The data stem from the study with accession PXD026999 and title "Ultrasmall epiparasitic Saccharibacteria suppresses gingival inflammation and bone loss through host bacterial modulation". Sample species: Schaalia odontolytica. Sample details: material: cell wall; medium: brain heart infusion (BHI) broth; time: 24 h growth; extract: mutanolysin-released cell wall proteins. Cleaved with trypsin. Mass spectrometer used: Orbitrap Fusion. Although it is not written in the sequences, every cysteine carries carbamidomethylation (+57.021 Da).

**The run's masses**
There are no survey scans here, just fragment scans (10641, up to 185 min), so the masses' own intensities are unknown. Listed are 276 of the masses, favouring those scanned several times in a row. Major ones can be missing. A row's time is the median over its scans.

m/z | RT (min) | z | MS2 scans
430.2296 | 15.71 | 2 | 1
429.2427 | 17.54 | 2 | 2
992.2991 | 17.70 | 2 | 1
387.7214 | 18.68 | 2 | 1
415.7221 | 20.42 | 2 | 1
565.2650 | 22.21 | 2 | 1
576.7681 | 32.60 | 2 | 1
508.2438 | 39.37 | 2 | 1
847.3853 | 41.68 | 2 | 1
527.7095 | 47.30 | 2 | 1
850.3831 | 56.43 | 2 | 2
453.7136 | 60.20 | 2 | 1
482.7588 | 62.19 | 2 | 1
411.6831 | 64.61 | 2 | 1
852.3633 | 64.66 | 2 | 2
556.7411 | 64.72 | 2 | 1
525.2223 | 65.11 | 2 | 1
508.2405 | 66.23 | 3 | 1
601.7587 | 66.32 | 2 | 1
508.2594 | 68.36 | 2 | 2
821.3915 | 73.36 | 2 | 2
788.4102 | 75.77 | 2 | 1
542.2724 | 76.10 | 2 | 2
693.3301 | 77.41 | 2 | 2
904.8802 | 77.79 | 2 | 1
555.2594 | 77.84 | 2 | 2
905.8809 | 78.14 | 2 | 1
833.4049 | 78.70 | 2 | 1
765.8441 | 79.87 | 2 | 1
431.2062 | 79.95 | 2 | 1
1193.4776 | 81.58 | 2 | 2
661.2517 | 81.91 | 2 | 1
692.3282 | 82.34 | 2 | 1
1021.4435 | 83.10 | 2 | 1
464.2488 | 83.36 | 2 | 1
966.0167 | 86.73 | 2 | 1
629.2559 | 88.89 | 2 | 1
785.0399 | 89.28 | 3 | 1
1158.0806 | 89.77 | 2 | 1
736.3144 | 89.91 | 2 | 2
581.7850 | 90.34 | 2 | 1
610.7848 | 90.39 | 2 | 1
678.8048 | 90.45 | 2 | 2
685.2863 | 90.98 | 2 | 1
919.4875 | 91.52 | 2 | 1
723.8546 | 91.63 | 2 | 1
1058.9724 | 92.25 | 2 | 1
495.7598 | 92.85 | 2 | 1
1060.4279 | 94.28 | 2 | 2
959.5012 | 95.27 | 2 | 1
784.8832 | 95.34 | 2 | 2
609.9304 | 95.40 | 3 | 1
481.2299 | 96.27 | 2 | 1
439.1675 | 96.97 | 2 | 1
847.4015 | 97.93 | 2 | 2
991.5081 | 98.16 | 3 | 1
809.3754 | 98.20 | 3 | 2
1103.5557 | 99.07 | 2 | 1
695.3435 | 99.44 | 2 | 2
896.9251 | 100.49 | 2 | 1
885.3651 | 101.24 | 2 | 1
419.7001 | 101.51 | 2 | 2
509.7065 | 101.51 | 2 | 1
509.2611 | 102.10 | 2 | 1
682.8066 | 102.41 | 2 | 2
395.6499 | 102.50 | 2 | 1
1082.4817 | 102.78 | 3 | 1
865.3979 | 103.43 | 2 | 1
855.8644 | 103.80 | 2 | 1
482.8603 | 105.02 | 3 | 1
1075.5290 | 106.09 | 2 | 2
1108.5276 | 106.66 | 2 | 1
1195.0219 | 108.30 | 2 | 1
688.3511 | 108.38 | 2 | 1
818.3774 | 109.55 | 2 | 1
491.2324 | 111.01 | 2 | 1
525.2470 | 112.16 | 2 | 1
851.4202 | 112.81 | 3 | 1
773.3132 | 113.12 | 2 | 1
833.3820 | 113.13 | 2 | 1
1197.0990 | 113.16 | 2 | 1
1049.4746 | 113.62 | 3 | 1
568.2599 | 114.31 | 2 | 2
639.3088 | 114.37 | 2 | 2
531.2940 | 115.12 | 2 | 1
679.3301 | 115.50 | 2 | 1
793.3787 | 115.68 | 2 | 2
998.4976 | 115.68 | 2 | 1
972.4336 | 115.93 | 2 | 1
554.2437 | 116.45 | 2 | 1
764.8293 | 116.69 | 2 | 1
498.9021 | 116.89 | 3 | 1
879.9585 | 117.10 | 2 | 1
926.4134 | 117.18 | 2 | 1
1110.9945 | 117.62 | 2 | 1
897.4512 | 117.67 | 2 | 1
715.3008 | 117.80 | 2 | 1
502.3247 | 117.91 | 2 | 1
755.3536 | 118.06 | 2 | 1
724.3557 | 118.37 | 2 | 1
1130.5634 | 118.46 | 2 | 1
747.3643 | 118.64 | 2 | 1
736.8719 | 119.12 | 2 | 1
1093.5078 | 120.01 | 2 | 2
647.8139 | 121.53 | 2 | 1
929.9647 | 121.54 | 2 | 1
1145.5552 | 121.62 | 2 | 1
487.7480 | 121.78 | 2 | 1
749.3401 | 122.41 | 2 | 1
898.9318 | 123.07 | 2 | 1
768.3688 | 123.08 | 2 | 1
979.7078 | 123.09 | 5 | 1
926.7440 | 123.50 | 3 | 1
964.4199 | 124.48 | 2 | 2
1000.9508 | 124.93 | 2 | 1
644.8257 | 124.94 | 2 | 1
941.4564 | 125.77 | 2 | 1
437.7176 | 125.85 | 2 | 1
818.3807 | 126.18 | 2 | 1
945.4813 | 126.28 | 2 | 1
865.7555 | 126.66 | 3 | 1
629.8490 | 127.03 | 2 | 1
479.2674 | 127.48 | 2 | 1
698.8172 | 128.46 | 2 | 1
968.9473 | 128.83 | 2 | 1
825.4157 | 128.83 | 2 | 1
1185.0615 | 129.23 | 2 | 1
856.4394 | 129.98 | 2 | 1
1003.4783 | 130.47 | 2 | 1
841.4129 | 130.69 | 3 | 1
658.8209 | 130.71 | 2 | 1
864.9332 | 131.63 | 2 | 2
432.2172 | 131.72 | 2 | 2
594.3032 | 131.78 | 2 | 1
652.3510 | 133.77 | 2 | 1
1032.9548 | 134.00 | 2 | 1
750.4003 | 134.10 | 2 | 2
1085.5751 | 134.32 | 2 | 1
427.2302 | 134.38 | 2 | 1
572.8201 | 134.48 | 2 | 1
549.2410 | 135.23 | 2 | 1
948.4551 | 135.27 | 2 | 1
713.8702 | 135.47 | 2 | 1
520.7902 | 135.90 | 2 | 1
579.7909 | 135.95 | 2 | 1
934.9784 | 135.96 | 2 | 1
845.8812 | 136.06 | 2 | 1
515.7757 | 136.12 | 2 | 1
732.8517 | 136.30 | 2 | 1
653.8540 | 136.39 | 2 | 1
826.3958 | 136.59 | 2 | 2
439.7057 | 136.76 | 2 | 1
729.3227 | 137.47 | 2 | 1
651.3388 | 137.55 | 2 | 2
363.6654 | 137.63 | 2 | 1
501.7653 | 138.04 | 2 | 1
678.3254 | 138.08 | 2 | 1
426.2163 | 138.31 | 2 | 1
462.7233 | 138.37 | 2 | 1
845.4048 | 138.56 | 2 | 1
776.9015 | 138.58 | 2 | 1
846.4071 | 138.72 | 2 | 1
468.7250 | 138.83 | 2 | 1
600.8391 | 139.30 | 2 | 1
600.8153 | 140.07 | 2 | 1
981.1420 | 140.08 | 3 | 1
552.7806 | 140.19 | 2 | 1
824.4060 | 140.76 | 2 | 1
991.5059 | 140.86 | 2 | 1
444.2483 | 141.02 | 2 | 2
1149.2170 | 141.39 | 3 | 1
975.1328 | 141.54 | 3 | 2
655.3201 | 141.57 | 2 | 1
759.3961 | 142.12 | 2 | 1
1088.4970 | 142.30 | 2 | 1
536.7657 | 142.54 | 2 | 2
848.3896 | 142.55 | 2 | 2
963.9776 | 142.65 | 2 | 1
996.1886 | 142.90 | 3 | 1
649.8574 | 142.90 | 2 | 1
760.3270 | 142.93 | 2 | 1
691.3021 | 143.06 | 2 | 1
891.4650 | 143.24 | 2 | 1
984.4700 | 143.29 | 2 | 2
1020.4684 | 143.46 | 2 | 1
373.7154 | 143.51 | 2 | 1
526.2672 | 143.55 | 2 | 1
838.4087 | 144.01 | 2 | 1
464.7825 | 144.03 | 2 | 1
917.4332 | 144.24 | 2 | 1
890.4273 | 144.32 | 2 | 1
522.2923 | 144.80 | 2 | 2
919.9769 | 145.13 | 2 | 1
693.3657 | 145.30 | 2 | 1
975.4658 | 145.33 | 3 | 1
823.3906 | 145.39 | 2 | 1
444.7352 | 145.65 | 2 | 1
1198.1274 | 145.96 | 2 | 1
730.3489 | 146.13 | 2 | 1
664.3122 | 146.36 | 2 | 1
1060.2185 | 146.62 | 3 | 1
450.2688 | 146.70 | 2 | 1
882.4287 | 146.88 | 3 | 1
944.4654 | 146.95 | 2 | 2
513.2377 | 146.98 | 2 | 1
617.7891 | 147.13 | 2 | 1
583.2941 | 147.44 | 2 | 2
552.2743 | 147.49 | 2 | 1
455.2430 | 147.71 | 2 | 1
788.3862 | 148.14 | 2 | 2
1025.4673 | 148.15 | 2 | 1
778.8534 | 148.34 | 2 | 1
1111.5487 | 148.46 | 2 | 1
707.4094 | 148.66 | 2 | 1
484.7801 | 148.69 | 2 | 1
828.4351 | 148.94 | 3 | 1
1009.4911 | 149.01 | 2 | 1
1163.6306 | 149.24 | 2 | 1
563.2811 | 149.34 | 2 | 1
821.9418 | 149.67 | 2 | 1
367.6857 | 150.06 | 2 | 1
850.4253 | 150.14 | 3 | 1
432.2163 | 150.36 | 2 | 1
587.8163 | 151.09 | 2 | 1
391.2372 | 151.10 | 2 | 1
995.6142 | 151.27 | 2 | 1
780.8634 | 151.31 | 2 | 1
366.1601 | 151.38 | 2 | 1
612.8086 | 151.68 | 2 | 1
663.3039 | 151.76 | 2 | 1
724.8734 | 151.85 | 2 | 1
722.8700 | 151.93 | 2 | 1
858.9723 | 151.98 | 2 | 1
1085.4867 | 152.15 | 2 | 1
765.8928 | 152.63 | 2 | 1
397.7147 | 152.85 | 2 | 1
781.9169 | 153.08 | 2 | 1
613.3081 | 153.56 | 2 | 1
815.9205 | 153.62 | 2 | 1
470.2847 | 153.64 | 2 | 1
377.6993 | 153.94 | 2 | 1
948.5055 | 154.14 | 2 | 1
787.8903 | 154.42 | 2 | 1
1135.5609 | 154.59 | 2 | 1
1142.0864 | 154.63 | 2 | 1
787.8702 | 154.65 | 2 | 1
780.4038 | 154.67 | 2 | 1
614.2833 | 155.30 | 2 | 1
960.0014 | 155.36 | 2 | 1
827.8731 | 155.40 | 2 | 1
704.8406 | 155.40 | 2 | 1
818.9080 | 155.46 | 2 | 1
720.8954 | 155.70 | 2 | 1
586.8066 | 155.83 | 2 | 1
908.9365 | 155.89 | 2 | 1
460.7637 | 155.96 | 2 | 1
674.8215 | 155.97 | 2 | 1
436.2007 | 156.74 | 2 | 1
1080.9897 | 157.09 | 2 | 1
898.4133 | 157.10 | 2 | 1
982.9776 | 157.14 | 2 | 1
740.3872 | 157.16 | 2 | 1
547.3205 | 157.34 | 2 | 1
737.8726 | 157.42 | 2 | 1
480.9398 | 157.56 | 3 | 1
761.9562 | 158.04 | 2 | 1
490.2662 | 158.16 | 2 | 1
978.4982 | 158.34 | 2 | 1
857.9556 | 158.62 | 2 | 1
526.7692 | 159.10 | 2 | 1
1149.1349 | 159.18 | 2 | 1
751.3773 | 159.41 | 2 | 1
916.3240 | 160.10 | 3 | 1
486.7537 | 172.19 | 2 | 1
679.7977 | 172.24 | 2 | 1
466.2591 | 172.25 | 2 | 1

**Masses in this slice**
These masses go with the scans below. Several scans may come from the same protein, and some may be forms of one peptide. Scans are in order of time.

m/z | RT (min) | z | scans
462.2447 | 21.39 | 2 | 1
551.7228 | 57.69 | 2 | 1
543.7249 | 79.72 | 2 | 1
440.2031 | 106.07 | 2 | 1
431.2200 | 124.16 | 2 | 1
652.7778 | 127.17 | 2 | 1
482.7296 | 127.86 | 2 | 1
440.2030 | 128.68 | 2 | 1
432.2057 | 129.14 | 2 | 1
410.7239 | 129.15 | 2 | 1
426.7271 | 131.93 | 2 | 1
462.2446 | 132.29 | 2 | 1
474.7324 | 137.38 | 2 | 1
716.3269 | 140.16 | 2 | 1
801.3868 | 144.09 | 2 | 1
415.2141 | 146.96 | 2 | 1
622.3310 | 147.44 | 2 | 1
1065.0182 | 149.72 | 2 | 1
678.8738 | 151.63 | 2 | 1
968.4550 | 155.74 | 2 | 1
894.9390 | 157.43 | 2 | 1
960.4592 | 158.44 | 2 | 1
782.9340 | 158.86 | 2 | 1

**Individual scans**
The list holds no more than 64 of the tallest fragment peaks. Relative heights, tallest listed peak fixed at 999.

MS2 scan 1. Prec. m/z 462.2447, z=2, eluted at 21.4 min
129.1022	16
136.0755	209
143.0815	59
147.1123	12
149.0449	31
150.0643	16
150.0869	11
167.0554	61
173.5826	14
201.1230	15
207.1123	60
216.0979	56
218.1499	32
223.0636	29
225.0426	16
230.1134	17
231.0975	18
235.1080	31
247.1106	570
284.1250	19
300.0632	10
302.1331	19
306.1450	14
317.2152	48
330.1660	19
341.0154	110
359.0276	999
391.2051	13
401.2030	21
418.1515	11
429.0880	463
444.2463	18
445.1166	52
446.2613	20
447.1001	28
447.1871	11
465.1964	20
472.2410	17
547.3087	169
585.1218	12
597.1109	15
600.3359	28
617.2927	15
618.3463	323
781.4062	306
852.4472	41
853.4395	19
What each peak is: y1-H2O = 129.1022 | Y immonium = 136.0755 | b2 = 143.0815 | y1 = 147.1123 | y2-NH3 = 201.1230 | y2 = 218.1499 | int ATE-H2O = 284.1250 | int ATE = 302.1331 | b3 = 306.1450 | y3 = 317.2152 | int TEV = 330.1660 | y7++ = 391.2051 | int ATEV = 401.2030 | y4 = 446.2613 | int YATE = 465.1964 | y5 = 547.3087 | y6-H2O = 600.3359 | y6 = 618.3463 | y7 = 781.4062 | y8 = 852.4472
Top candidate: AAYATEVAK
Match probability: 99%
Protein: Fructose-bisphosphate aldolase (APY09_01415, A0A0V8RY95)

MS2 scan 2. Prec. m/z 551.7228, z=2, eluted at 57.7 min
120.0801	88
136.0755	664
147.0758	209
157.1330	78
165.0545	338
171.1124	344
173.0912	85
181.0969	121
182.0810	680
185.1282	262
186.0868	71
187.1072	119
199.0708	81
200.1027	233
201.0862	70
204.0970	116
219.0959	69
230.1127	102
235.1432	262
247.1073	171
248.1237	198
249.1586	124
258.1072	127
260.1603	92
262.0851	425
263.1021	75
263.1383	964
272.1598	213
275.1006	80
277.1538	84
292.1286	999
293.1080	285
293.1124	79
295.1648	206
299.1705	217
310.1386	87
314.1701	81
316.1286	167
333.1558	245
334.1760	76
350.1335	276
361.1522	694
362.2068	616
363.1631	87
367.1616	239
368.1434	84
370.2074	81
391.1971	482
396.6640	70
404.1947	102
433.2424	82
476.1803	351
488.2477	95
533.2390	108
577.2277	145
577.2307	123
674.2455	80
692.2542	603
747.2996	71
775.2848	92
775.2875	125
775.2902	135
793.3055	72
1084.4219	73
What each peak is: Y immonium = 136.0755 | y1 = 182.0810 | b2 = 262.0851 | y2-H2O = 292.1286 | y2-NH3 = 293.1124 | y2 = 310.1386 | a3 = 333.1558 | b3 = 361.1522 | b4 = 476.1803 | b5 = 577.2277 | b6-H2O = 674.2455 | b6 = 692.2542 | b7-H2O = 775.2902 | b7 = 793.3055
Top candidate: M(ox)NVDTDTQY
Match probability: 99%
Protein: Fructose-bisphosphate aldolase (APY09_01415, A0A0V8RY95)

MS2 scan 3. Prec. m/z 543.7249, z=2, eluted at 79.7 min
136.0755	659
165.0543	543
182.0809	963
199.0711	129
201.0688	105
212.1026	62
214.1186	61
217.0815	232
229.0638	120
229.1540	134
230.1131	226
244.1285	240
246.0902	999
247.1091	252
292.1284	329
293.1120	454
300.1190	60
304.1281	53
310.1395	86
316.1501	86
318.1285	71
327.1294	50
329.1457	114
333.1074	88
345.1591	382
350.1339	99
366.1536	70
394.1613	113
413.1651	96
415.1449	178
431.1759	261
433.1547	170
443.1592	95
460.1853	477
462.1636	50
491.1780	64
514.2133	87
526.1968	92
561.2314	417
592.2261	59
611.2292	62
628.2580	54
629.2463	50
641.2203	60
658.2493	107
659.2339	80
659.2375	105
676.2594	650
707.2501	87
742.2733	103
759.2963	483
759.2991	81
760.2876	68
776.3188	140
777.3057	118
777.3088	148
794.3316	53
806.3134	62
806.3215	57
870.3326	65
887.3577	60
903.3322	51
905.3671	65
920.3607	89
Against scan 2, this peptide measures about 16.00 Da lighter. Shared peaks include scan 2's y1 and y2. Shifted by that mass: that scan's b2 to 246.0902, b3 to 345.1591, b4 to 460.1853, b5 to 561.2314, b6 to 676.2594.
What each peak is: Y immonium = 136.0755 | y1 = 182.0809 | int DT-H2O = 199.0711 | int TQ-H2O = 212.1026 | int NV = 214.1186 | int DT = 217.0815 | b2-NH3 = 229.0638 | int TQ = 230.1131 | b2 = 246.0902 | y2-H2O = 292.1284 | y2-NH3 = 293.1120 | int TDT-H2O = 300.1190 | y2 = 310.1395 | int VDT = 316.1501 | int TDT = 318.1285 | int NVD = 329.1457 | b3 = 345.1591 | y3-NH3 = 394.1613 | int VDTD = 431.1759 | int DTDT = 433.1547 | b4-NH3 = 443.1592 | b4 = 460.1853 | b5 = 561.2314 | b6-H2O = 658.2493 | b6-NH3 = 659.2339 | b6 = 676.2594 | b7-H2O = 759.2991 | b7-NH3 = 760.2876 | b7 = 777.3088 | b8-H2O = 887.3577 | b8 = 905.3671
Top candidate: MNVDTDTQY
Match probability: 99%
Protein: Fructose-bisphosphate aldolase (APY09_01415, A0A0V8RY95)

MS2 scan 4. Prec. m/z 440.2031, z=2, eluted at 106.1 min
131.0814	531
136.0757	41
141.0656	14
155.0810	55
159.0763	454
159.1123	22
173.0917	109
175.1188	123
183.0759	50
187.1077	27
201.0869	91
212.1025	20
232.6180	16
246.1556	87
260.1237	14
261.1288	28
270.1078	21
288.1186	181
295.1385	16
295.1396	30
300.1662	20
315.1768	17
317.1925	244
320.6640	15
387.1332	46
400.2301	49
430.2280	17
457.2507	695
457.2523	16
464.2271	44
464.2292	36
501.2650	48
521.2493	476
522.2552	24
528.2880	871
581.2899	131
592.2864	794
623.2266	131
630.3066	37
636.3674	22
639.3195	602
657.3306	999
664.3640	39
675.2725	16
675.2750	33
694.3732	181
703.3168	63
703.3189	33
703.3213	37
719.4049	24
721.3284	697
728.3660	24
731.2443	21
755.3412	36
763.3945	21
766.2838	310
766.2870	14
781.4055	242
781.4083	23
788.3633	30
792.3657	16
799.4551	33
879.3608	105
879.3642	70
What each peak is: a2 = 131.0814 | b2-H2O = 141.0656 | b2 = 159.0763 | int AE-CO = 173.0917 | y1 = 175.1188 | int AE-H2O = 183.0759 | int AE = 201.0869 | y4++ = 232.6180 | y2 = 246.1556 | a3 = 260.1237 | y5++ = 261.1288 | b3-H2O = 270.1078 | b3 = 288.1186 | y3-NH3 = 300.1662 | y3 = 317.1925 | y4-CH4SO = 400.2301 | y5-CH4SO = 457.2507 | y4 = 464.2292 | y5 = 521.2493 | y5 M+1 = 522.2552 | y6-CH4SO = 528.2880 | y6 = 592.2864 | y7-CH4SO = 657.3306 | y7-H2O = 703.3189 | y7 = 721.3284 | y8-CH4SO = 728.3660 | y8 = 792.3657
Top candidate: SAEAGM(ox)AAR
Match probability: 99%
Protein: Fructose-bisphosphate aldolase (APY09_01415, A0A0V8RY95)

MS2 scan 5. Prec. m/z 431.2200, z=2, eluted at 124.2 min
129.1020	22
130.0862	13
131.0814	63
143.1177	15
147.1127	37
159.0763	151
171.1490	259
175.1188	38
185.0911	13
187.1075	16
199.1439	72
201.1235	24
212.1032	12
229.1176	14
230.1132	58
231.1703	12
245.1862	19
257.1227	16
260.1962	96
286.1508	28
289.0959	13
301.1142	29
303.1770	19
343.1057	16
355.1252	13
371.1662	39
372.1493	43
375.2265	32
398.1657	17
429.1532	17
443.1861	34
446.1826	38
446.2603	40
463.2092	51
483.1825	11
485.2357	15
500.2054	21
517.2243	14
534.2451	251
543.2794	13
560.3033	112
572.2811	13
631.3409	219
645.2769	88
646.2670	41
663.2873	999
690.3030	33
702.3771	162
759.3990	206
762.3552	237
What each peak is: a2 = 171.1490 | y1 = 175.1188 | b2 = 199.1439 | int VE-CO = 201.1235 | int VE = 229.1176 | y2-NH3 = 286.1508 | int CQ = 289.0959 | y2 = 303.1770 | y3-NH3 = 446.1826 | y3 = 463.2092 | y4 = 534.2451 | y5-H2O = 645.2769 | y5-NH3 = 646.2670 | y5 = 663.2873 | y6 = 762.3552
Top candidate: VVEACQR
Match probability: 90%
Protein: Fructose-bisphosphate aldolase (APY09_01415, A0A0V8RY95)

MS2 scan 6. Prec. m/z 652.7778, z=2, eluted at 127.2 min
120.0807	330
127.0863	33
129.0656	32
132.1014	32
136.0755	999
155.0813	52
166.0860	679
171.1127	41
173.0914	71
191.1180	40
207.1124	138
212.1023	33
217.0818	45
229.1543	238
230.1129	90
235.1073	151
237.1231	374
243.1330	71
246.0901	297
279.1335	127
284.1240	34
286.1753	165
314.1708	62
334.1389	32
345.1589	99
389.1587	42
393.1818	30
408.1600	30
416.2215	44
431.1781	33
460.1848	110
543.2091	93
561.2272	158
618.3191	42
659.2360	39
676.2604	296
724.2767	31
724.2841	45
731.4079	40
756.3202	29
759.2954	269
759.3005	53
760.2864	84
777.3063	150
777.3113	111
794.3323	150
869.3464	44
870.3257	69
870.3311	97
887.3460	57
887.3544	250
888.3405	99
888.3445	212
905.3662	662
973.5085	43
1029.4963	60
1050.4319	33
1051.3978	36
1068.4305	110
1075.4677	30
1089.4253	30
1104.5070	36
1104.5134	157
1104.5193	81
Against scan 3, this peptide measures about 218.11 Da heavier. Shared peaks include scan 3's b2, b3, b4, b5, b6, b7 and b8.
What each peak is: F immonium = 120.0807 | Y immonium = 136.0755 | y1 = 166.0860 | int YA-CO = 207.1124 | int TQ-H2O = 212.1023 | int DT = 217.0818 | int TQ = 230.1129 | int YA = 235.1073 | y2 = 237.1231 | b2 = 246.0901 | b3 = 345.1589 | int VDTD = 431.1781 | b4 = 460.1848 | b5 = 561.2272 | b6-NH3 = 659.2360 | b6 = 676.2604 | b7-H2O = 759.2954 | b7-NH3 = 760.2864 | b7 = 777.3063 | b8-H2O = 887.3544 | b8-NH3 = 888.3405 | b8 = 905.3662 | b9-NH3 = 1051.3978 | b9 = 1068.4305
Top candidate: MNVDTDTQYAF
Match probability: 99%
Protein: Fructose-bisphosphate aldolase (APY09_01415, A0A0V8RY95)

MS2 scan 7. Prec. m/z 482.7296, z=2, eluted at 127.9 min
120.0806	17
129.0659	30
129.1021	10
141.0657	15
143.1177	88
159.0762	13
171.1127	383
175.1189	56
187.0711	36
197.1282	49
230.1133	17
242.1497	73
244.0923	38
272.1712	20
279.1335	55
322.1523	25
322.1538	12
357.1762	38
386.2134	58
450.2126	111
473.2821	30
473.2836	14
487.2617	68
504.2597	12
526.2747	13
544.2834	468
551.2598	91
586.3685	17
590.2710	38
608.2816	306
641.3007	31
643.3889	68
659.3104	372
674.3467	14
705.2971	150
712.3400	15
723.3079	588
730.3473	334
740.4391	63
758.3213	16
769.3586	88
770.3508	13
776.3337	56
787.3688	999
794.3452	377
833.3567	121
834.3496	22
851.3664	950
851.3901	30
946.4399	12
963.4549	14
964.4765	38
What each peak is: int GA = 129.0659 | int GT-H2O = 141.0657 | a2 = 143.1177 | int GT = 159.0762 | b2 = 171.1127 | y1 = 175.1189 | int AD = 187.0711 | int TQ = 230.1133 | b3 = 242.1497 | int GAD = 244.0923 | y2 = 322.1538 | b4 = 357.1762 | y3-CH4SO = 386.2134 | y3 = 450.2126 | y4-CH4SO = 487.2617 | y5-CH4SO = 544.2834 | y4 = 551.2598 | y5-H2O = 590.2710 | y5 = 608.2816 | y6-CH4SO = 659.3104 | y6-H2O = 705.2971 | y6 = 723.3079 | y7-CH4SO = 730.3473 | y7-H2O = 776.3337 | y8-CH4SO = 787.3688 | y7 = 794.3452 | y8-H2O = 833.3567 | y8 = 851.3664
Top candidate: LGADGTQM(ox)R
Match probability: 99%
Protein: Fructose-bisphosphate aldolase (APY09_01415, A0A0V8RY95)

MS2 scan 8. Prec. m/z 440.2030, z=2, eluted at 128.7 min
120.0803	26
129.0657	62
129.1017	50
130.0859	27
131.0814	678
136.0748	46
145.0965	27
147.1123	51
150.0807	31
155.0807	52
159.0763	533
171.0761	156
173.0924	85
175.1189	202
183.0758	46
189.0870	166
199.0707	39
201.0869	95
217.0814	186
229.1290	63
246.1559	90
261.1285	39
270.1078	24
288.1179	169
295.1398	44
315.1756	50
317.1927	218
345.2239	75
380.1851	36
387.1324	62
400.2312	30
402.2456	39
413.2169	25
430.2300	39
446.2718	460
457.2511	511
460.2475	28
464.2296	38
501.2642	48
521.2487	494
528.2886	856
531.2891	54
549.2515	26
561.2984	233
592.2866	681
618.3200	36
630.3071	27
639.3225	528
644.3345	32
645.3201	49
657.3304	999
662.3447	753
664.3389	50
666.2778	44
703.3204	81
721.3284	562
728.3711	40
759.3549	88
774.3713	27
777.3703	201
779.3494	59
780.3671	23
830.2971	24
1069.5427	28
Same precursor as scan 4, but 23 min later. Recurring here: scan 4's y1, y2, y3, y4, y5, y5++, y6 and y7.
What each peak is: a2 = 131.0814 | b2 = 159.0763 | y1 = 175.1189 | y2-NH3 = 229.1290 | y2 = 246.1559 | y5++ = 261.1285 | b3-H2O = 270.1078 | b3 = 288.1179 | y3 = 317.1927 | y4-CH4SO = 400.2312 | y5-CH4SO = 457.2511 | y4 = 464.2296 | y5 = 521.2487 | y6-CH4SO = 528.2886 | y6 = 592.2866 | y7-CH4SO = 657.3304 | y7-H2O = 703.3204 | y7 = 721.3284 | y8-CH4SO = 728.3711
Top candidate: SAEAGM(ox)AAR
Match probability: 99%
Protein: Fructose-bisphosphate aldolase (APY09_01415, A0A0V8RY95)

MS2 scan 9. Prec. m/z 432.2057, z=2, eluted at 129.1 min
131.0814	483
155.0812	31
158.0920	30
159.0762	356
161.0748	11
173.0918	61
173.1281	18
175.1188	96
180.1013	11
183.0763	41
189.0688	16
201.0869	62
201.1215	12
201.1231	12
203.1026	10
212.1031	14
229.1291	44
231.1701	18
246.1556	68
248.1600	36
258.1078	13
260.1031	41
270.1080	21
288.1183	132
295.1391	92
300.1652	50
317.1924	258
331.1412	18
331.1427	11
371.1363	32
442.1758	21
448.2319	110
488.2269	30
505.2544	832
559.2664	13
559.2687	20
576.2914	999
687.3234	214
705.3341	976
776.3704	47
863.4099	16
Against scan 8, this peptide measures about 15.99 Da lighter. Shared peaks include scan 8's b2, b3, y1, y2 and y3. Shifted by that mass: that scan's y4 to 448.2319, y5 to 505.2544, y6 to 576.2914, y7 to 705.3341.
What each peak is: a2 = 131.0814 | y1-NH3 = 158.0920 | b2 = 159.0762 | int GM-CO = 161.0748 | int AE-CO = 173.0918 | y1 = 175.1188 | int AE-H2O = 183.0763 | int GM = 189.0688 | int AE = 201.0869 | y2-NH3 = 229.1291 | y2 = 246.1556 | int EAG = 258.1078 | b3-H2O = 270.1080 | b3 = 288.1183 | y3-NH3 = 300.1652 | y3 = 317.1924 | int AGMA = 331.1427 | y4 = 448.2319 | y5-NH3 = 488.2269 | y5 = 505.2544 | y6-NH3 = 559.2664 | y6 = 576.2914 | y7-H2O = 687.3234 | y7 = 705.3341 | y8 = 776.3704
Top candidate: SAEAGMAAR
Match probability: 99%
Protein: Fructose-bisphosphate aldolase (APY09_01415, A0A0V8RY95)

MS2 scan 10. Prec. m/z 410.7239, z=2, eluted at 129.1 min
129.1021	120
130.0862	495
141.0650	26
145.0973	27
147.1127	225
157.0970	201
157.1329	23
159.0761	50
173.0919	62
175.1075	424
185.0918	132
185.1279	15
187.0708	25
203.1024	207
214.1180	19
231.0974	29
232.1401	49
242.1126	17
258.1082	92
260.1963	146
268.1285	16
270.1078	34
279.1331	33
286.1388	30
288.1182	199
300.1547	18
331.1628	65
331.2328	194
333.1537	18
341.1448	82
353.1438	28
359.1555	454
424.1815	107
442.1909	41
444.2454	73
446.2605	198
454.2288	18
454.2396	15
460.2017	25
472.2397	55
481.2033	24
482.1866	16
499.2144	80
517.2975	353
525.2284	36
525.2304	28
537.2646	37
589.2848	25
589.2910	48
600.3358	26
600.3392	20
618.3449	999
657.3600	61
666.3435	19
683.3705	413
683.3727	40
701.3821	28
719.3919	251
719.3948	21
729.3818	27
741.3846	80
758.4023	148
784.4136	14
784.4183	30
What each peak is: y1-H2O = 129.1021 | y1-NH3 = 130.0862 | int TA-CO = 145.0973 | y1 = 147.1127 | int AI-CO = 157.1329 | int AD-CO = 159.0761 | int TA = 173.0919 | a2 = 175.1075 | b2-H2O = 185.0918 | int AI = 185.1279 | int AD = 187.0708 | b2 = 203.1024 | int ADA = 258.1082 | y2 = 260.1963 | int TAD-H2O = 270.1078 | b3-H2O = 286.1388 | int TAD = 288.1182 | int DAI = 300.1547 | y3 = 331.2328 | int TADA = 359.1555 | y4 = 446.2605 | y5 = 517.2975 | y6-H2O = 600.3358 | y6 = 618.3449 | y7-H2O = 701.3821 | y7 = 719.3948
Top candidate: TTTADAIK
Match probability: 99%
Protein: Fructose-bisphosphate aldolase (APY09_01415, A0A0V8RY95)

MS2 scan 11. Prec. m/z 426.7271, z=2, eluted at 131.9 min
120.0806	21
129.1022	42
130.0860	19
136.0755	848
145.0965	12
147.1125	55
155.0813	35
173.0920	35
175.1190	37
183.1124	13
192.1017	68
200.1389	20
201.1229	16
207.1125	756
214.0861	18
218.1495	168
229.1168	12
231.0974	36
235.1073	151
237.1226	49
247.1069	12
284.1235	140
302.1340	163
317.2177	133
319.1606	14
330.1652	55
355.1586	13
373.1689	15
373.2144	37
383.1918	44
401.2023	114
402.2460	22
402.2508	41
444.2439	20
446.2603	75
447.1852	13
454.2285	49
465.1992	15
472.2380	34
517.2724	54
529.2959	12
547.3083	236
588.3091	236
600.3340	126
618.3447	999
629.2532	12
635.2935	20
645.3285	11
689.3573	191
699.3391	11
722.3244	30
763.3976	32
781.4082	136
Relative to scan 1, this peptide measures about 71.04 Da lighter. Recurring here: that scan's y1, y2, y3, y4, y5, y6 and y7. Shifted by that mass: scan 1's b3 to 235.1073 (b2 here).
What each peak is: y1-H2O = 129.1022 | y1-NH3 = 130.0860 | Y immonium = 136.0755 | int AT-CO = 145.0965 | y1 = 147.1125 | int AT-H2O = 155.0813 | int AT = 173.0920 | y2-H2O = 200.1389 | y2-NH3 = 201.1229 | a2 = 207.1125 | y2 = 218.1495 | int EV = 229.1168 | int TE = 231.0974 | b2 = 235.1073 | int ATE-H2O = 284.1235 | int ATE = 302.1340 | y3 = 317.2177 | int TEV = 330.1652 | int ATEV = 401.2023 | y4 = 446.2603 | int YATE = 465.1992 | y5-H2O = 529.2959 | y5 = 547.3083 | y6-H2O = 600.3340 | y6 = 618.3447 | y7-H2O = 763.3976 | y7 = 781.4082
Top candidate: AYATEVAK
Match probability: 99%
Protein: Fructose-bisphosphate aldolase (APY09_01415, A0A0V8RY95)

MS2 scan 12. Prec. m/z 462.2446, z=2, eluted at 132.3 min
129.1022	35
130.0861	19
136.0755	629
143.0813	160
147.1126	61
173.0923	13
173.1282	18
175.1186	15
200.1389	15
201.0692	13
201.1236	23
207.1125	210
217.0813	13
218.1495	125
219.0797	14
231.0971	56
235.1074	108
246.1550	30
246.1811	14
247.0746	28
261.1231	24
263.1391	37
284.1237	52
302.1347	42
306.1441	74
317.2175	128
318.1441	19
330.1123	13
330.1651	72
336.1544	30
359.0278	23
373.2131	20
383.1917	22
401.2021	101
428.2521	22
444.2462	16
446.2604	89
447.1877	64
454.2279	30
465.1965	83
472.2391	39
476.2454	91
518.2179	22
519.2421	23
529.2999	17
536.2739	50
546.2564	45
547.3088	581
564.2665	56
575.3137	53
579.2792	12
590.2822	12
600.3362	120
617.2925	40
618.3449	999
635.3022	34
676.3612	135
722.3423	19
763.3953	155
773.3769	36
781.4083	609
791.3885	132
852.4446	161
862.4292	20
Same precursor as scan 1, but 111 min later. Shared peaks include that scan's y1, y2, y3, y4, y5, y6, y7 and y8.
What each peak is: y1-H2O = 129.1022 | y1-NH3 = 130.0861 | Y immonium = 136.0755 | b2 = 143.0813 | y1 = 147.1126 | int AT = 173.0923 | y2-H2O = 200.1389 | y2-NH3 = 201.1236 | int AY-CO = 207.1125 | y2 = 218.1495 | int TE = 231.0971 | int AY = 235.1074 | int ATE-H2O = 284.1237 | int ATE = 302.1347 | b3 = 306.1441 | y3 = 317.2175 | int YAT-H2O = 318.1441 | int TEV = 330.1651 | int YAT = 336.1544 | int ATEV = 401.2021 | y4-H2O = 428.2521 | y4 = 446.2604 | int YATE = 465.1965 | y5-H2O = 529.2999 | y5 = 547.3088 | y6-H2O = 600.3362 | y6 = 618.3449 | y7-H2O = 763.3953 | y7 = 781.4083 | y8 = 852.4446
Top candidate: AAYATEVAK
Match probability: 99%
Protein: Fructose-bisphosphate aldolase (APY09_01415, A0A0V8RY95)

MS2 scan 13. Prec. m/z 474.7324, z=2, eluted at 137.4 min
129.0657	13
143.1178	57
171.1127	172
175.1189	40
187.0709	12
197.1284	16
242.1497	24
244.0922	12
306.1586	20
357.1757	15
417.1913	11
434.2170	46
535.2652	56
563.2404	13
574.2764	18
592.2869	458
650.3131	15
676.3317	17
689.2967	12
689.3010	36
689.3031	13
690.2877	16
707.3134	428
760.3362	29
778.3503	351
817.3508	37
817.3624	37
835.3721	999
Relative to scan 7, this peptide measures about 15.99 Da lighter. Recurring here: that scan's b2, b3, b4 and y1. Moved by the same mass: scan 7's y2 to 306.1586, y3 to 434.2170, y4 to 535.2652, y5 to 592.2869, y6 to 707.3134.
What each peak is: int GA = 129.0657 | a2 = 143.1178 | b2 = 171.1127 | y1 = 175.1189 | int AD = 187.0709 | b3 = 242.1497 | int GAD = 244.0922 | y2 = 306.1586 | b4 = 357.1757 | y3-NH3 = 417.1913 | y3 = 434.2170 | y4 = 535.2652 | y5-H2O = 574.2764 | y5 = 592.2869 | y6-H2O = 689.3031 | y6-NH3 = 690.2877 | y6 = 707.3134 | y7-H2O = 760.3362 | y7 = 778.3503 | y8-H2O = 817.3624 | y8 = 835.3721
Top candidate: LGADGTQMR
Match probability: 99%
Protein: Fructose-bisphosphate aldolase (APY09_01415, A0A0V8RY95)

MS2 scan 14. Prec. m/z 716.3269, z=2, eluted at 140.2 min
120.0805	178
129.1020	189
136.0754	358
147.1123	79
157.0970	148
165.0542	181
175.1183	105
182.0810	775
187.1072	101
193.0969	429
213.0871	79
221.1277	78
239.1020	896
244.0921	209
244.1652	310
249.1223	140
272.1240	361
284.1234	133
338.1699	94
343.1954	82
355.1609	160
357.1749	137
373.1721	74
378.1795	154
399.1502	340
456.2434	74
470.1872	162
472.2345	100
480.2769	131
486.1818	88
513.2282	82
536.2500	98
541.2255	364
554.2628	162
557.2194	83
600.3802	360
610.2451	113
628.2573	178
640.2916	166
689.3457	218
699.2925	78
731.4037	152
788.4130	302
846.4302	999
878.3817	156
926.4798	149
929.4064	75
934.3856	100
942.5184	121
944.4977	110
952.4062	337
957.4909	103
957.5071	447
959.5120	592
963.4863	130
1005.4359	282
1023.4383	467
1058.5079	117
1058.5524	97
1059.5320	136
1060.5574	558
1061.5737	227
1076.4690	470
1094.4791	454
What each peak is: y1-H2O = 129.1020 | y1 = 147.1123 | b3 = 244.0921 | y3-NH3 = 373.1721 | y6 = 689.3457 | y7 = 788.4130 | y9 = 944.4977 | y10 = 1059.5320
Top candidate: GGEEDGVVGEINEK
Match probability: 80%
Protein: Fructose-bisphosphate aldolase (APY09_01415, A0A0V8RY95), if the peptide is right

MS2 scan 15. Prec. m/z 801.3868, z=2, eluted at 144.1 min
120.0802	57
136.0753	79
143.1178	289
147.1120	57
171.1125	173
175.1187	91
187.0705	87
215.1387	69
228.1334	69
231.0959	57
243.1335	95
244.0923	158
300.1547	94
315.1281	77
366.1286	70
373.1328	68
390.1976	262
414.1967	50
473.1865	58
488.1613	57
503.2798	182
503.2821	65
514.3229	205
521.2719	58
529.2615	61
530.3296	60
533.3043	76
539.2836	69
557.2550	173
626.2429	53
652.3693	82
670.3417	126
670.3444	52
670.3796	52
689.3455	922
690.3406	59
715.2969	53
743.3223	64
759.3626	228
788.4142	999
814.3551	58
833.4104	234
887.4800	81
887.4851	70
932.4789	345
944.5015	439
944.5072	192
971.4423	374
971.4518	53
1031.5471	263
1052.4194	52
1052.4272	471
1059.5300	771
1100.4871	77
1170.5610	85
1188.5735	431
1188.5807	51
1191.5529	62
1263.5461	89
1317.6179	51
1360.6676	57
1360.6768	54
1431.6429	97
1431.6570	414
What each peak is: a2 = 143.1178 | y1 = 147.1120 | b2 = 171.1125 | int GE = 187.0705 | int EI-CO = 215.1387 | b3 = 228.1334 | int EI = 243.1335 | int NE = 244.0923 | int GEI = 300.1547 | int GGEE = 373.1328 | y3 = 390.1976 | b5 = 414.1967 | y4 = 503.2821 | y6 = 689.3455 | y7 = 788.4142 | b9 = 814.3551 | y8 = 887.4851 | y9 = 944.5072 | y10 = 1059.5300 | y11-H2O = 1170.5610 | y11 = 1188.5735 | y12 = 1317.6179 | y14 = 1431.6570
Top candidate: AVGGEEDGVVGEINEK
Match probability: 99%
Protein: Fructose-bisphosphate aldolase (APY09_01415, A0A0V8RY95)

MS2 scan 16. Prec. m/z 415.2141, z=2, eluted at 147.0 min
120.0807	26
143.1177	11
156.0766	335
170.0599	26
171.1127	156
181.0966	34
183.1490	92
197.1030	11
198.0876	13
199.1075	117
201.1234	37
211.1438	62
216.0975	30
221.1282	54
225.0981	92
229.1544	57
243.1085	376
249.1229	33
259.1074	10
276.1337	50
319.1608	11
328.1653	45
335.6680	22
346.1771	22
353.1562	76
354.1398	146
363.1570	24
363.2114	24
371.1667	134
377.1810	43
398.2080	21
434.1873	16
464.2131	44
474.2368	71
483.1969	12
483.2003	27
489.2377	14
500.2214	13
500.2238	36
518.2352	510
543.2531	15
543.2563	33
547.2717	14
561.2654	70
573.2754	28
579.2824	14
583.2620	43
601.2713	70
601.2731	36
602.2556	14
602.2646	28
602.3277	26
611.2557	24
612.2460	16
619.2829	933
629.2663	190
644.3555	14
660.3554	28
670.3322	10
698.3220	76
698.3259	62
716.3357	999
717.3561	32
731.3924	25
What each peak is: F immonium = 120.0807 | y1 = 156.0766 | int PT-CO = 171.1127 | int PT-H2O = 181.0966 | a2 = 183.1490 | int QS-H2O = 198.0876 | int PT = 199.1075 | b2 = 211.1438 | int QS = 216.0975 | int TF-CO = 221.1282 | y2-H2O = 225.0981 | y2 = 243.1085 | int TF = 249.1229 | int FQ = 276.1337 | int PTF-H2O = 328.1653 | int PTF = 346.1771 | y3-H2O = 353.1562 | y3-NH3 = 354.1398 | y3 = 371.1667 | int TFQ = 377.1810 | int TFQS = 464.2131 | int PTFQ = 474.2368 | y4-H2O = 500.2238 | y4 = 518.2352 | int PTFQS = 561.2654 | y5-H2O = 601.2731 | y5-NH3 = 602.2556 | y5 = 619.2829 | y6-H2O = 698.3259 | y6 = 716.3357
Top candidate: LPTFQSH
Match probability: 99%
Protein: Fructose-bisphosphate aldolase (APY09_01415, A0A0V8RY95)

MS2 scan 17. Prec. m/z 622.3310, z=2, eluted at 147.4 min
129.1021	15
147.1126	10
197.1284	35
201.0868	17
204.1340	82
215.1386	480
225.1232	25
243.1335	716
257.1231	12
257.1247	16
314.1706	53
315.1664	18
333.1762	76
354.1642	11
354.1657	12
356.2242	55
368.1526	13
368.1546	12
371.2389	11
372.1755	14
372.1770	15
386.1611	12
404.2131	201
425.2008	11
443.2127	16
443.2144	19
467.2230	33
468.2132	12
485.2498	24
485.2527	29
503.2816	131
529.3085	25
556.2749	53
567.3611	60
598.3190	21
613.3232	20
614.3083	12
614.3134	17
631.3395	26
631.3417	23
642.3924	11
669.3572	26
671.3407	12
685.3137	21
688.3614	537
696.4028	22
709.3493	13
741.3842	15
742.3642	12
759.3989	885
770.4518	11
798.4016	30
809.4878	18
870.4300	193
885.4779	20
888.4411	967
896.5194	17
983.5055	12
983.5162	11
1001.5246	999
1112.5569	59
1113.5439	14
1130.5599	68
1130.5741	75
What each peak is: y1-H2O = 129.1021 | y1 = 147.1126 | int EA = 201.0868 | y2 = 204.1340 | a2 = 215.1386 | b2-H2O = 225.1232 | b2 = 243.1335 | int AGQ = 257.1247 | int IEA = 314.1706 | y3-H2O = 315.1664 | y3 = 333.1762 | int EIE-H2O = 354.1657 | int EIE = 372.1755 | y4 = 404.2131 | int EIEA = 443.2127 | y5 = 503.2816 | b6 = 613.3232 | y6-NH3 = 614.3134 | y6 = 631.3417 | y7-NH3 = 671.3407 | y7 = 688.3614 | b7 = 741.3842 | y8 = 759.3989 | y9-H2O = 870.4300 | y9 = 888.4411 | y10-H2O = 983.5162 | y10 = 1001.5246 | y11-H2O = 1112.5569 | y11-NH3 = 1113.5439 | y11 = 1130.5741
Top candidate: LEIEAGQVAEGK
Match probability: 99%
Protein: Fructose-bisphosphate aldolase (APY09_01415, A0A0V8RY95)

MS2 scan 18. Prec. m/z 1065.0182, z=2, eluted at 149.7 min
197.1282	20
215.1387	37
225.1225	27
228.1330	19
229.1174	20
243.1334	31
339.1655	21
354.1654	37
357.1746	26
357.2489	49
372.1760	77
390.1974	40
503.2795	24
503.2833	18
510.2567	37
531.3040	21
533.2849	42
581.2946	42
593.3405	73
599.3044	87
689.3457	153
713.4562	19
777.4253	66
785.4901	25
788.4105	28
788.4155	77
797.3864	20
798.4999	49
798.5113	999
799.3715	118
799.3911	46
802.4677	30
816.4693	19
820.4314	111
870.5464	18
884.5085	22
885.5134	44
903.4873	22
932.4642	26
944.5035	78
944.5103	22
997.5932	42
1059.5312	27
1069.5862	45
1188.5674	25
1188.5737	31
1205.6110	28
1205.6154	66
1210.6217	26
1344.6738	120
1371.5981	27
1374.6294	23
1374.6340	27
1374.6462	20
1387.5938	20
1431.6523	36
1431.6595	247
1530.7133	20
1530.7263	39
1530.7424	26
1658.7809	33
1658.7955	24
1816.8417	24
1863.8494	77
Relative to scan 15, this peptide measures about 527.26 Da heavier. The peaks in common include that scan's y3, y4, y6, y7, y9, y10, y11 and y14.
What each peak is: a2 = 215.1387 | b2-H2O = 225.1225 | int VGA = 228.1330 | b2 = 243.1334 | int EIN-H2O = 339.1655 | b3-H2O = 354.1654 | int EIN = 357.1746 | b3 = 372.1760 | y3 = 390.1974 | y4 = 503.2833 | b5-H2O = 510.2567 | b6-H2O = 581.2946 | b6 = 599.3044 | y6 = 689.3457 | y7 = 788.4155 | y9 = 944.5035 | y10 = 1059.5312 | y11 = 1188.5737 | y13 = 1374.6340 | y14 = 1431.6595 | y15 = 1530.7263 | y17 = 1658.7809
Top candidate: EIEVGAVGGEEDGVVGEINEK
Match probability: 99%
Protein: Fructose-bisphosphate aldolase (APY09_01415, A0A0V8RY95)

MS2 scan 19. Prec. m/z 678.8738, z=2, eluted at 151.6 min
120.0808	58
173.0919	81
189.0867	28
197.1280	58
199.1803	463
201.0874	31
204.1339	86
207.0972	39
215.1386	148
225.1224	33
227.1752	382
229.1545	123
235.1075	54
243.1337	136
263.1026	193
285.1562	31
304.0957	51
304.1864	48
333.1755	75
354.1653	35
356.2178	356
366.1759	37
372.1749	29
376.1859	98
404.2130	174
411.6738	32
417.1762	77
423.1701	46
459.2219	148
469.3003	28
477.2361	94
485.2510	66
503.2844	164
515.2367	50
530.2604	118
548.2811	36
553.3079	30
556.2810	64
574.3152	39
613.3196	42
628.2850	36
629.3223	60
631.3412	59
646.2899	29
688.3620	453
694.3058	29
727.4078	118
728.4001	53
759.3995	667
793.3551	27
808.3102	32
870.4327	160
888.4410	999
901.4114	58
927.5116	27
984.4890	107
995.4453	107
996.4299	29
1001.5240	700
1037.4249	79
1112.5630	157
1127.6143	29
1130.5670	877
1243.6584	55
Relative to scan 17, this peptide measures about 113.09 Da heavier. The peaks in common include that scan's y4, y5, y6, y7, y8, y9, y10 and y11. Moved by the same mass: scan 17's b2 to 356.2178 (b3 here).
What each peak is: int EA-CO = 173.0919 | a2 = 199.1803 | int EA = 201.0874 | y2 = 204.1339 | int LE-CO = 215.1386 | int LE-H2O = 225.1224 | b2 = 227.1752 | int LE = 243.1337 | int GQV = 285.1562 | y3 = 333.1755 | int EIE-H2O = 354.1653 | b3 = 356.2178 | int EIE = 372.1749 | y4 = 404.2130 | b4 = 469.3003 | y5 = 503.2844 | y6 = 631.3412 | y7 = 688.3620 | y8 = 759.3995 | y9-H2O = 870.4327 | y9 = 888.4410 | y10 = 1001.5240 | y11-H2O = 1112.5630 | y11 = 1130.5670 | y12 = 1243.6584
Top candidate: LLEIEAGQVAEGK
Match probability: 99%
Protein: Fructose-bisphosphate aldolase (APY09_01415, A0A0V8RY95)

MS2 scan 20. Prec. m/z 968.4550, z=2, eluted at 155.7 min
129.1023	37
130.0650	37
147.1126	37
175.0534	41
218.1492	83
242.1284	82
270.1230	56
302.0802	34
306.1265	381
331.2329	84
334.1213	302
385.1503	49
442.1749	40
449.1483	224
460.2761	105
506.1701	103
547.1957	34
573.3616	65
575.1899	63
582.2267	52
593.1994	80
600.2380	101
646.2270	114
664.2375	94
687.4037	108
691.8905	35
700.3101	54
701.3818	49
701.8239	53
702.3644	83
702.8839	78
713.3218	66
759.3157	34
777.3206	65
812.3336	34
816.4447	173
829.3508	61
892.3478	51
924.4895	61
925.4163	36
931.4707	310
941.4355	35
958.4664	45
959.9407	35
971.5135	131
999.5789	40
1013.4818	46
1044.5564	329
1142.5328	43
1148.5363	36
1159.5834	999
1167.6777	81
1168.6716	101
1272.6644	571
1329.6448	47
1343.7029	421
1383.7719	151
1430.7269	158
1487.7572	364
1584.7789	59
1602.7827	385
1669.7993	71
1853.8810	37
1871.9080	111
What each peak is: y1-H2O = 129.1023 | y1 = 147.1126 | y2 = 218.1492 | b2-CH4SO = 270.1230 | a2 = 306.1265 | y3 = 331.2329 | b2 = 334.1213 | b3-CH4SO = 385.1503 | b4-CH4SO = 442.1749 | b3 = 449.1483 | y4 = 460.2761 | b4 = 506.1701 | y5 = 573.3616 | b5-H2O = 575.1899 | b5 = 593.1994 | b6-CH4SO = 600.2380 | b6-H2O = 646.2270 | b6 = 664.2375 | y6 = 687.4037 | b7-CH4SO = 713.3218 | b7-H2O = 759.3157 | b7 = 777.3206 | y7 = 816.4447 | b8 = 892.3478 | y8 = 931.4707 | b9-CH4SO = 941.4355 | precursor-NH3++ = 959.9407 | y9 = 1044.5564 | y10 = 1159.5834 | y11 = 1272.6644 | y12 = 1343.7029 | y13 = 1430.7269 | y14 = 1487.7572 | y15-H2O = 1584.7789 | y15 = 1602.7827
Top candidate: M(ox)WDGSAIDLDENLEIAK
Match probability: 95%
Protein: Fructose-bisphosphate aldolase (APY09_01415, A0A0V8RY95)

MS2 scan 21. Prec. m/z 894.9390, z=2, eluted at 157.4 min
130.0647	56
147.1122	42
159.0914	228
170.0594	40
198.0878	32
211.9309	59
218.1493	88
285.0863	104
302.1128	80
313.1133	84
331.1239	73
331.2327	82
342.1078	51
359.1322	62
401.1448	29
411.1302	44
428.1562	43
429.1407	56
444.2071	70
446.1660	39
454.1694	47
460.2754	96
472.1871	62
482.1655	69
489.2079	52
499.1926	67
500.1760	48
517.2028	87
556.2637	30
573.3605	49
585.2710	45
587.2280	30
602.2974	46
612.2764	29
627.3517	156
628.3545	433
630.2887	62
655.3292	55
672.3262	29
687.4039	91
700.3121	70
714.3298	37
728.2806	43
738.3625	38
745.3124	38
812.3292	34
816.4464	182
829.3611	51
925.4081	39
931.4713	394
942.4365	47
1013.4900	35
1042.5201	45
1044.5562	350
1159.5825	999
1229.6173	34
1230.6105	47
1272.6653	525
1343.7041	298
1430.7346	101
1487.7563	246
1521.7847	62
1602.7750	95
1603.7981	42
Against scan 20, the neutral mass is about 147.03 Da lighter. Shared peaks include scan 20's y8, y9, y10, y11, y12, y13, y14 and y15. Shifted by that mass: that scan's b3 to 302.1128 (b2 here), b4 to 359.1322 (b3 here), b5 to 446.1660 (b4 here), b6 to 517.2028 (b5 here), b7 to 630.2887 (b6 here).
What each peak is: y1 = 147.1122 | W immonium = 159.0914 | y2 = 218.1493 | b2 = 302.1128 | int DGSA = 331.1239 | y3 = 331.2327 | b3 = 359.1322 | b4-H2O = 428.1562 | b4 = 446.1660 | y4 = 460.2754 | a5 = 489.2079 | b5-H2O = 499.1926 | b5 = 517.2028 | y5 = 573.3605 | b6-H2O = 612.2764 | b6 = 630.2887 | y6 = 687.4039 | b7 = 745.3124 | y7 = 816.4464 | y8 = 931.4713 | y9 = 1044.5562 | y10 = 1159.5825 | y11 = 1272.6653 | y12 = 1343.7041 | y13 = 1430.7346 | y14 = 1487.7563 | y15 = 1602.7750
Top candidate: WDGSAIDLDENLEIAK
Match probability: 99%
Protein: Fructose-bisphosphate aldolase (APY09_01415, A0A0V8RY95)

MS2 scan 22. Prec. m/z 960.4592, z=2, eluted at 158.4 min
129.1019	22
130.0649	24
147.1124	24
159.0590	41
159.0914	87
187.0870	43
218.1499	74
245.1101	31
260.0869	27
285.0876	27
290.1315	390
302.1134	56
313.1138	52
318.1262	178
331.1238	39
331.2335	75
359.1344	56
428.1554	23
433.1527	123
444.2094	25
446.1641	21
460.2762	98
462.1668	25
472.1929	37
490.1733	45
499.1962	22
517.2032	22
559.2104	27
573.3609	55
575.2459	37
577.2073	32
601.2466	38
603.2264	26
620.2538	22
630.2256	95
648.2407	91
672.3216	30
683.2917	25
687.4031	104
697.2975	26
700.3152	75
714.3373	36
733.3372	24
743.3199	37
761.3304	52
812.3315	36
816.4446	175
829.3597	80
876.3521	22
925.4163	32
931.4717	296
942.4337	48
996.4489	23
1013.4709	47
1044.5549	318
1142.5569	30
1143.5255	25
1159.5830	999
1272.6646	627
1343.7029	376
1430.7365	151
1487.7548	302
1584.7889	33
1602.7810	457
Relative to scan 20, the neutral mass is about 15.99 Da lighter. Recurring here: that scan's y8, y9, y10, y11, y12, y13, y14 and y15. Moved by the same mass: scan 20's b2 to 318.1262, b3 to 433.1527, b4 to 490.1733, b5 to 577.2073, b6 to 648.2407.
What each peak is: y1-H2O = 129.1019 | y1 = 147.1124 | W immonium = 159.0914 | y2 = 218.1499 | int DGS = 260.0869 | a2 = 290.1315 | int WD = 302.1134 | b2 = 318.1262 | int DGSA = 331.1238 | y3 = 331.2335 | int WDG = 359.1344 | b3 = 433.1527 | int WDGS = 446.1641 | y4 = 460.2762 | b4 = 490.1733 | y5 = 573.3609 | b5 = 577.2073 | b6 = 648.2407 | y6 = 687.4031 | a7 = 733.3372 | b7-H2O = 743.3199 | b7 = 761.3304 | y7 = 816.4446 | b8 = 876.3521 | y8 = 931.4717 | y9 = 1044.5549 | y10-NH3 = 1142.5569 | y10 = 1159.5830 | y11 = 1272.6646 | y12 = 1343.7029 | y13 = 1430.7365 | y14 = 1487.7548 | y15 = 1602.7810
Top candidate: MWDGSAIDLDENLEIAK
Match probability: 99%
Protein: Fructose-bisphosphate aldolase (APY09_01415, A0A0V8RY95)

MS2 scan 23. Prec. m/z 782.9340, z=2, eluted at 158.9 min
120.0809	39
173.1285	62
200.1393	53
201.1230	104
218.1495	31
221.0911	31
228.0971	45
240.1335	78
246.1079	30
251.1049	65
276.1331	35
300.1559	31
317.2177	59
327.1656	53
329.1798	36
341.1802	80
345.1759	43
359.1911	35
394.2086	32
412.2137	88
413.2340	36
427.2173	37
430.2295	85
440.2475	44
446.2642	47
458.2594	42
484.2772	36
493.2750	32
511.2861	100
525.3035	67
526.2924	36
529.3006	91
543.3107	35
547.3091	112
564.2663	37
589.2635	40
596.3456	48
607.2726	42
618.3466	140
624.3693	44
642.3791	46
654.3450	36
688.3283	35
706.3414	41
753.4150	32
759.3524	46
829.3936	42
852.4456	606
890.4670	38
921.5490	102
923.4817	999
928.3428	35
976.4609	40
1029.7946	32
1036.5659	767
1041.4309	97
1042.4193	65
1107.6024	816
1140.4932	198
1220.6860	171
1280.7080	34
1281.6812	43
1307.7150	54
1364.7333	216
Compared with scan 1, the neutral mass is about 641.38 Da heavier. Shared peaks include scan 1's y2, y3, y4, y5, y6 and y8.
What each peak is: a2 = 173.1285 | y2-H2O = 200.1393 | b2 = 201.1230 | y2 = 218.1495 | int TGS-H2O = 228.0971 | b3-H2O = 240.1335 | int TGS = 246.1079 | int EVA = 300.1559 | y3 = 317.2177 | b4-H2O = 327.1656 | int GSLA = 329.1798 | b4 = 345.1759 | int TGSL = 359.1911 | b5-H2O = 440.2475 | y4 = 446.2642 | b5 = 458.2594 | b6-H2O = 511.2861 | b6 = 529.3006 | y5 = 547.3091 | y6 = 618.3466 | b7-H2O = 624.3693 | b7 = 642.3791 | y8 = 852.4456 | y9 = 923.4817 | y10 = 1036.5659 | y11 = 1107.6024 | y12 = 1220.6860 | y13 = 1307.7150 | y14 = 1364.7333
Top candidate: VTGSLALAAYATEVAK
Match probability: 99%
Protein: Fructose-bisphosphate aldolase (APY09_01415, A0A0V8RY95)

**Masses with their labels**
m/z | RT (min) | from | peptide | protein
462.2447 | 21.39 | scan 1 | AAYATEVAK | Fructose-bisphosphate aldolase (A0A0V8RY95)
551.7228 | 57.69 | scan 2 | M(ox)NVDTDTQY | Fructose-bisphosphate aldolase (A0A0V8RY95)
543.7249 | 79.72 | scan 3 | MNVDTDTQY | Fructose-bisphosphate aldolase (A0A0V8RY95)
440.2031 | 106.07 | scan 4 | SAEAGM(ox)AAR | Fructose-bisphosphate aldolase (A0A0V8RY95)
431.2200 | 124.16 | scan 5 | VVEACQR | Fructose-bisphosphate aldolase (A0A0V8RY95)
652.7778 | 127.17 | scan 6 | MNVDTDTQYAF | Fructose-bisphosphate aldolase (A0A0V8RY95)
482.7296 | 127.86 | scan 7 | LGADGTQM(ox)R | Fructose-bisphosphate aldolase (A0A0V8RY95)
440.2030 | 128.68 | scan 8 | SAEAGM(ox)AAR | Fructose-bisphosphate aldolase (A0A0V8RY95)
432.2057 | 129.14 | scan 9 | SAEAGMAAR | Fructose-bisphosphate aldolase (A0A0V8RY95)
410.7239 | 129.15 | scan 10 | TTTADAIK | Fructose-bisphosphate aldolase (A0A0V8RY95)
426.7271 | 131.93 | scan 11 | AYATEVAK | Fructose-bisphosphate aldolase (A0A0V8RY95)
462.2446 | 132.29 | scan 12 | AAYATEVAK | Fructose-bisphosphate aldolase (A0A0V8RY95)
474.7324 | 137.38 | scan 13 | LGADGTQMR | Fructose-bisphosphate aldolase (A0A0V8RY95)
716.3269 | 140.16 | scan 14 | GGEEDGVVGEINEK (uncertain) | Fructose-bisphosphate aldolase (A0A0V8RY95), if the peptide is right
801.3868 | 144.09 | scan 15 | AVGGEEDGVVGEINEK | Fructose-bisphosphate aldolase (A0A0V8RY95)
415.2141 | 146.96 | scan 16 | LPTFQSH | Fructose-bisphosphate aldolase (A0A0V8RY95)
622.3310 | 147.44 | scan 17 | LEIEAGQVAEGK | Fructose-bisphosphate aldolase (A0A0V8RY95)
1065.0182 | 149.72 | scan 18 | EIEVGAVGGEEDGVVGEINEK | Fructose-bisphosphate aldolase (A0A0V8RY95)
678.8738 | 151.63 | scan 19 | LLEIEAGQVAEGK | Fructose-bisphosphate aldolase (A0A0V8RY95)
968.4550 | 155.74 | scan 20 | M(ox)WDGSAIDLDENLEIAK | Fructose-bisphosphate aldolase (A0A0V8RY95)
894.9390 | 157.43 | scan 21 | WDGSAIDLDENLEIAK | Fructose-bisphosphate aldolase (A0A0V8RY95)
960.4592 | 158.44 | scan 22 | MWDGSAIDLDENLEIAK | Fructose-bisphosphate aldolase (A0A0V8RY95)
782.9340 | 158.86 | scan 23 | VTGSLALAAYATEVAK | Fructose-bisphosphate aldolase (A0A0V8RY95)

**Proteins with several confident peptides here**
- Scans 1, 2, 3, 4, 5, 6, 7, 8, 9, 10, 11, 12, 13, 15, 16, 17, 18, 19, 20, 21, 22 and 23: 16 peptides of Fructose-bisphosphate aldolase (APY09_01415, A0A0V8RY95). These scans cover residues 69-84, 109-145, 159-179, 182-189, 271-281 and 317-341 of its 341 residues. Scan 14 may belong here too.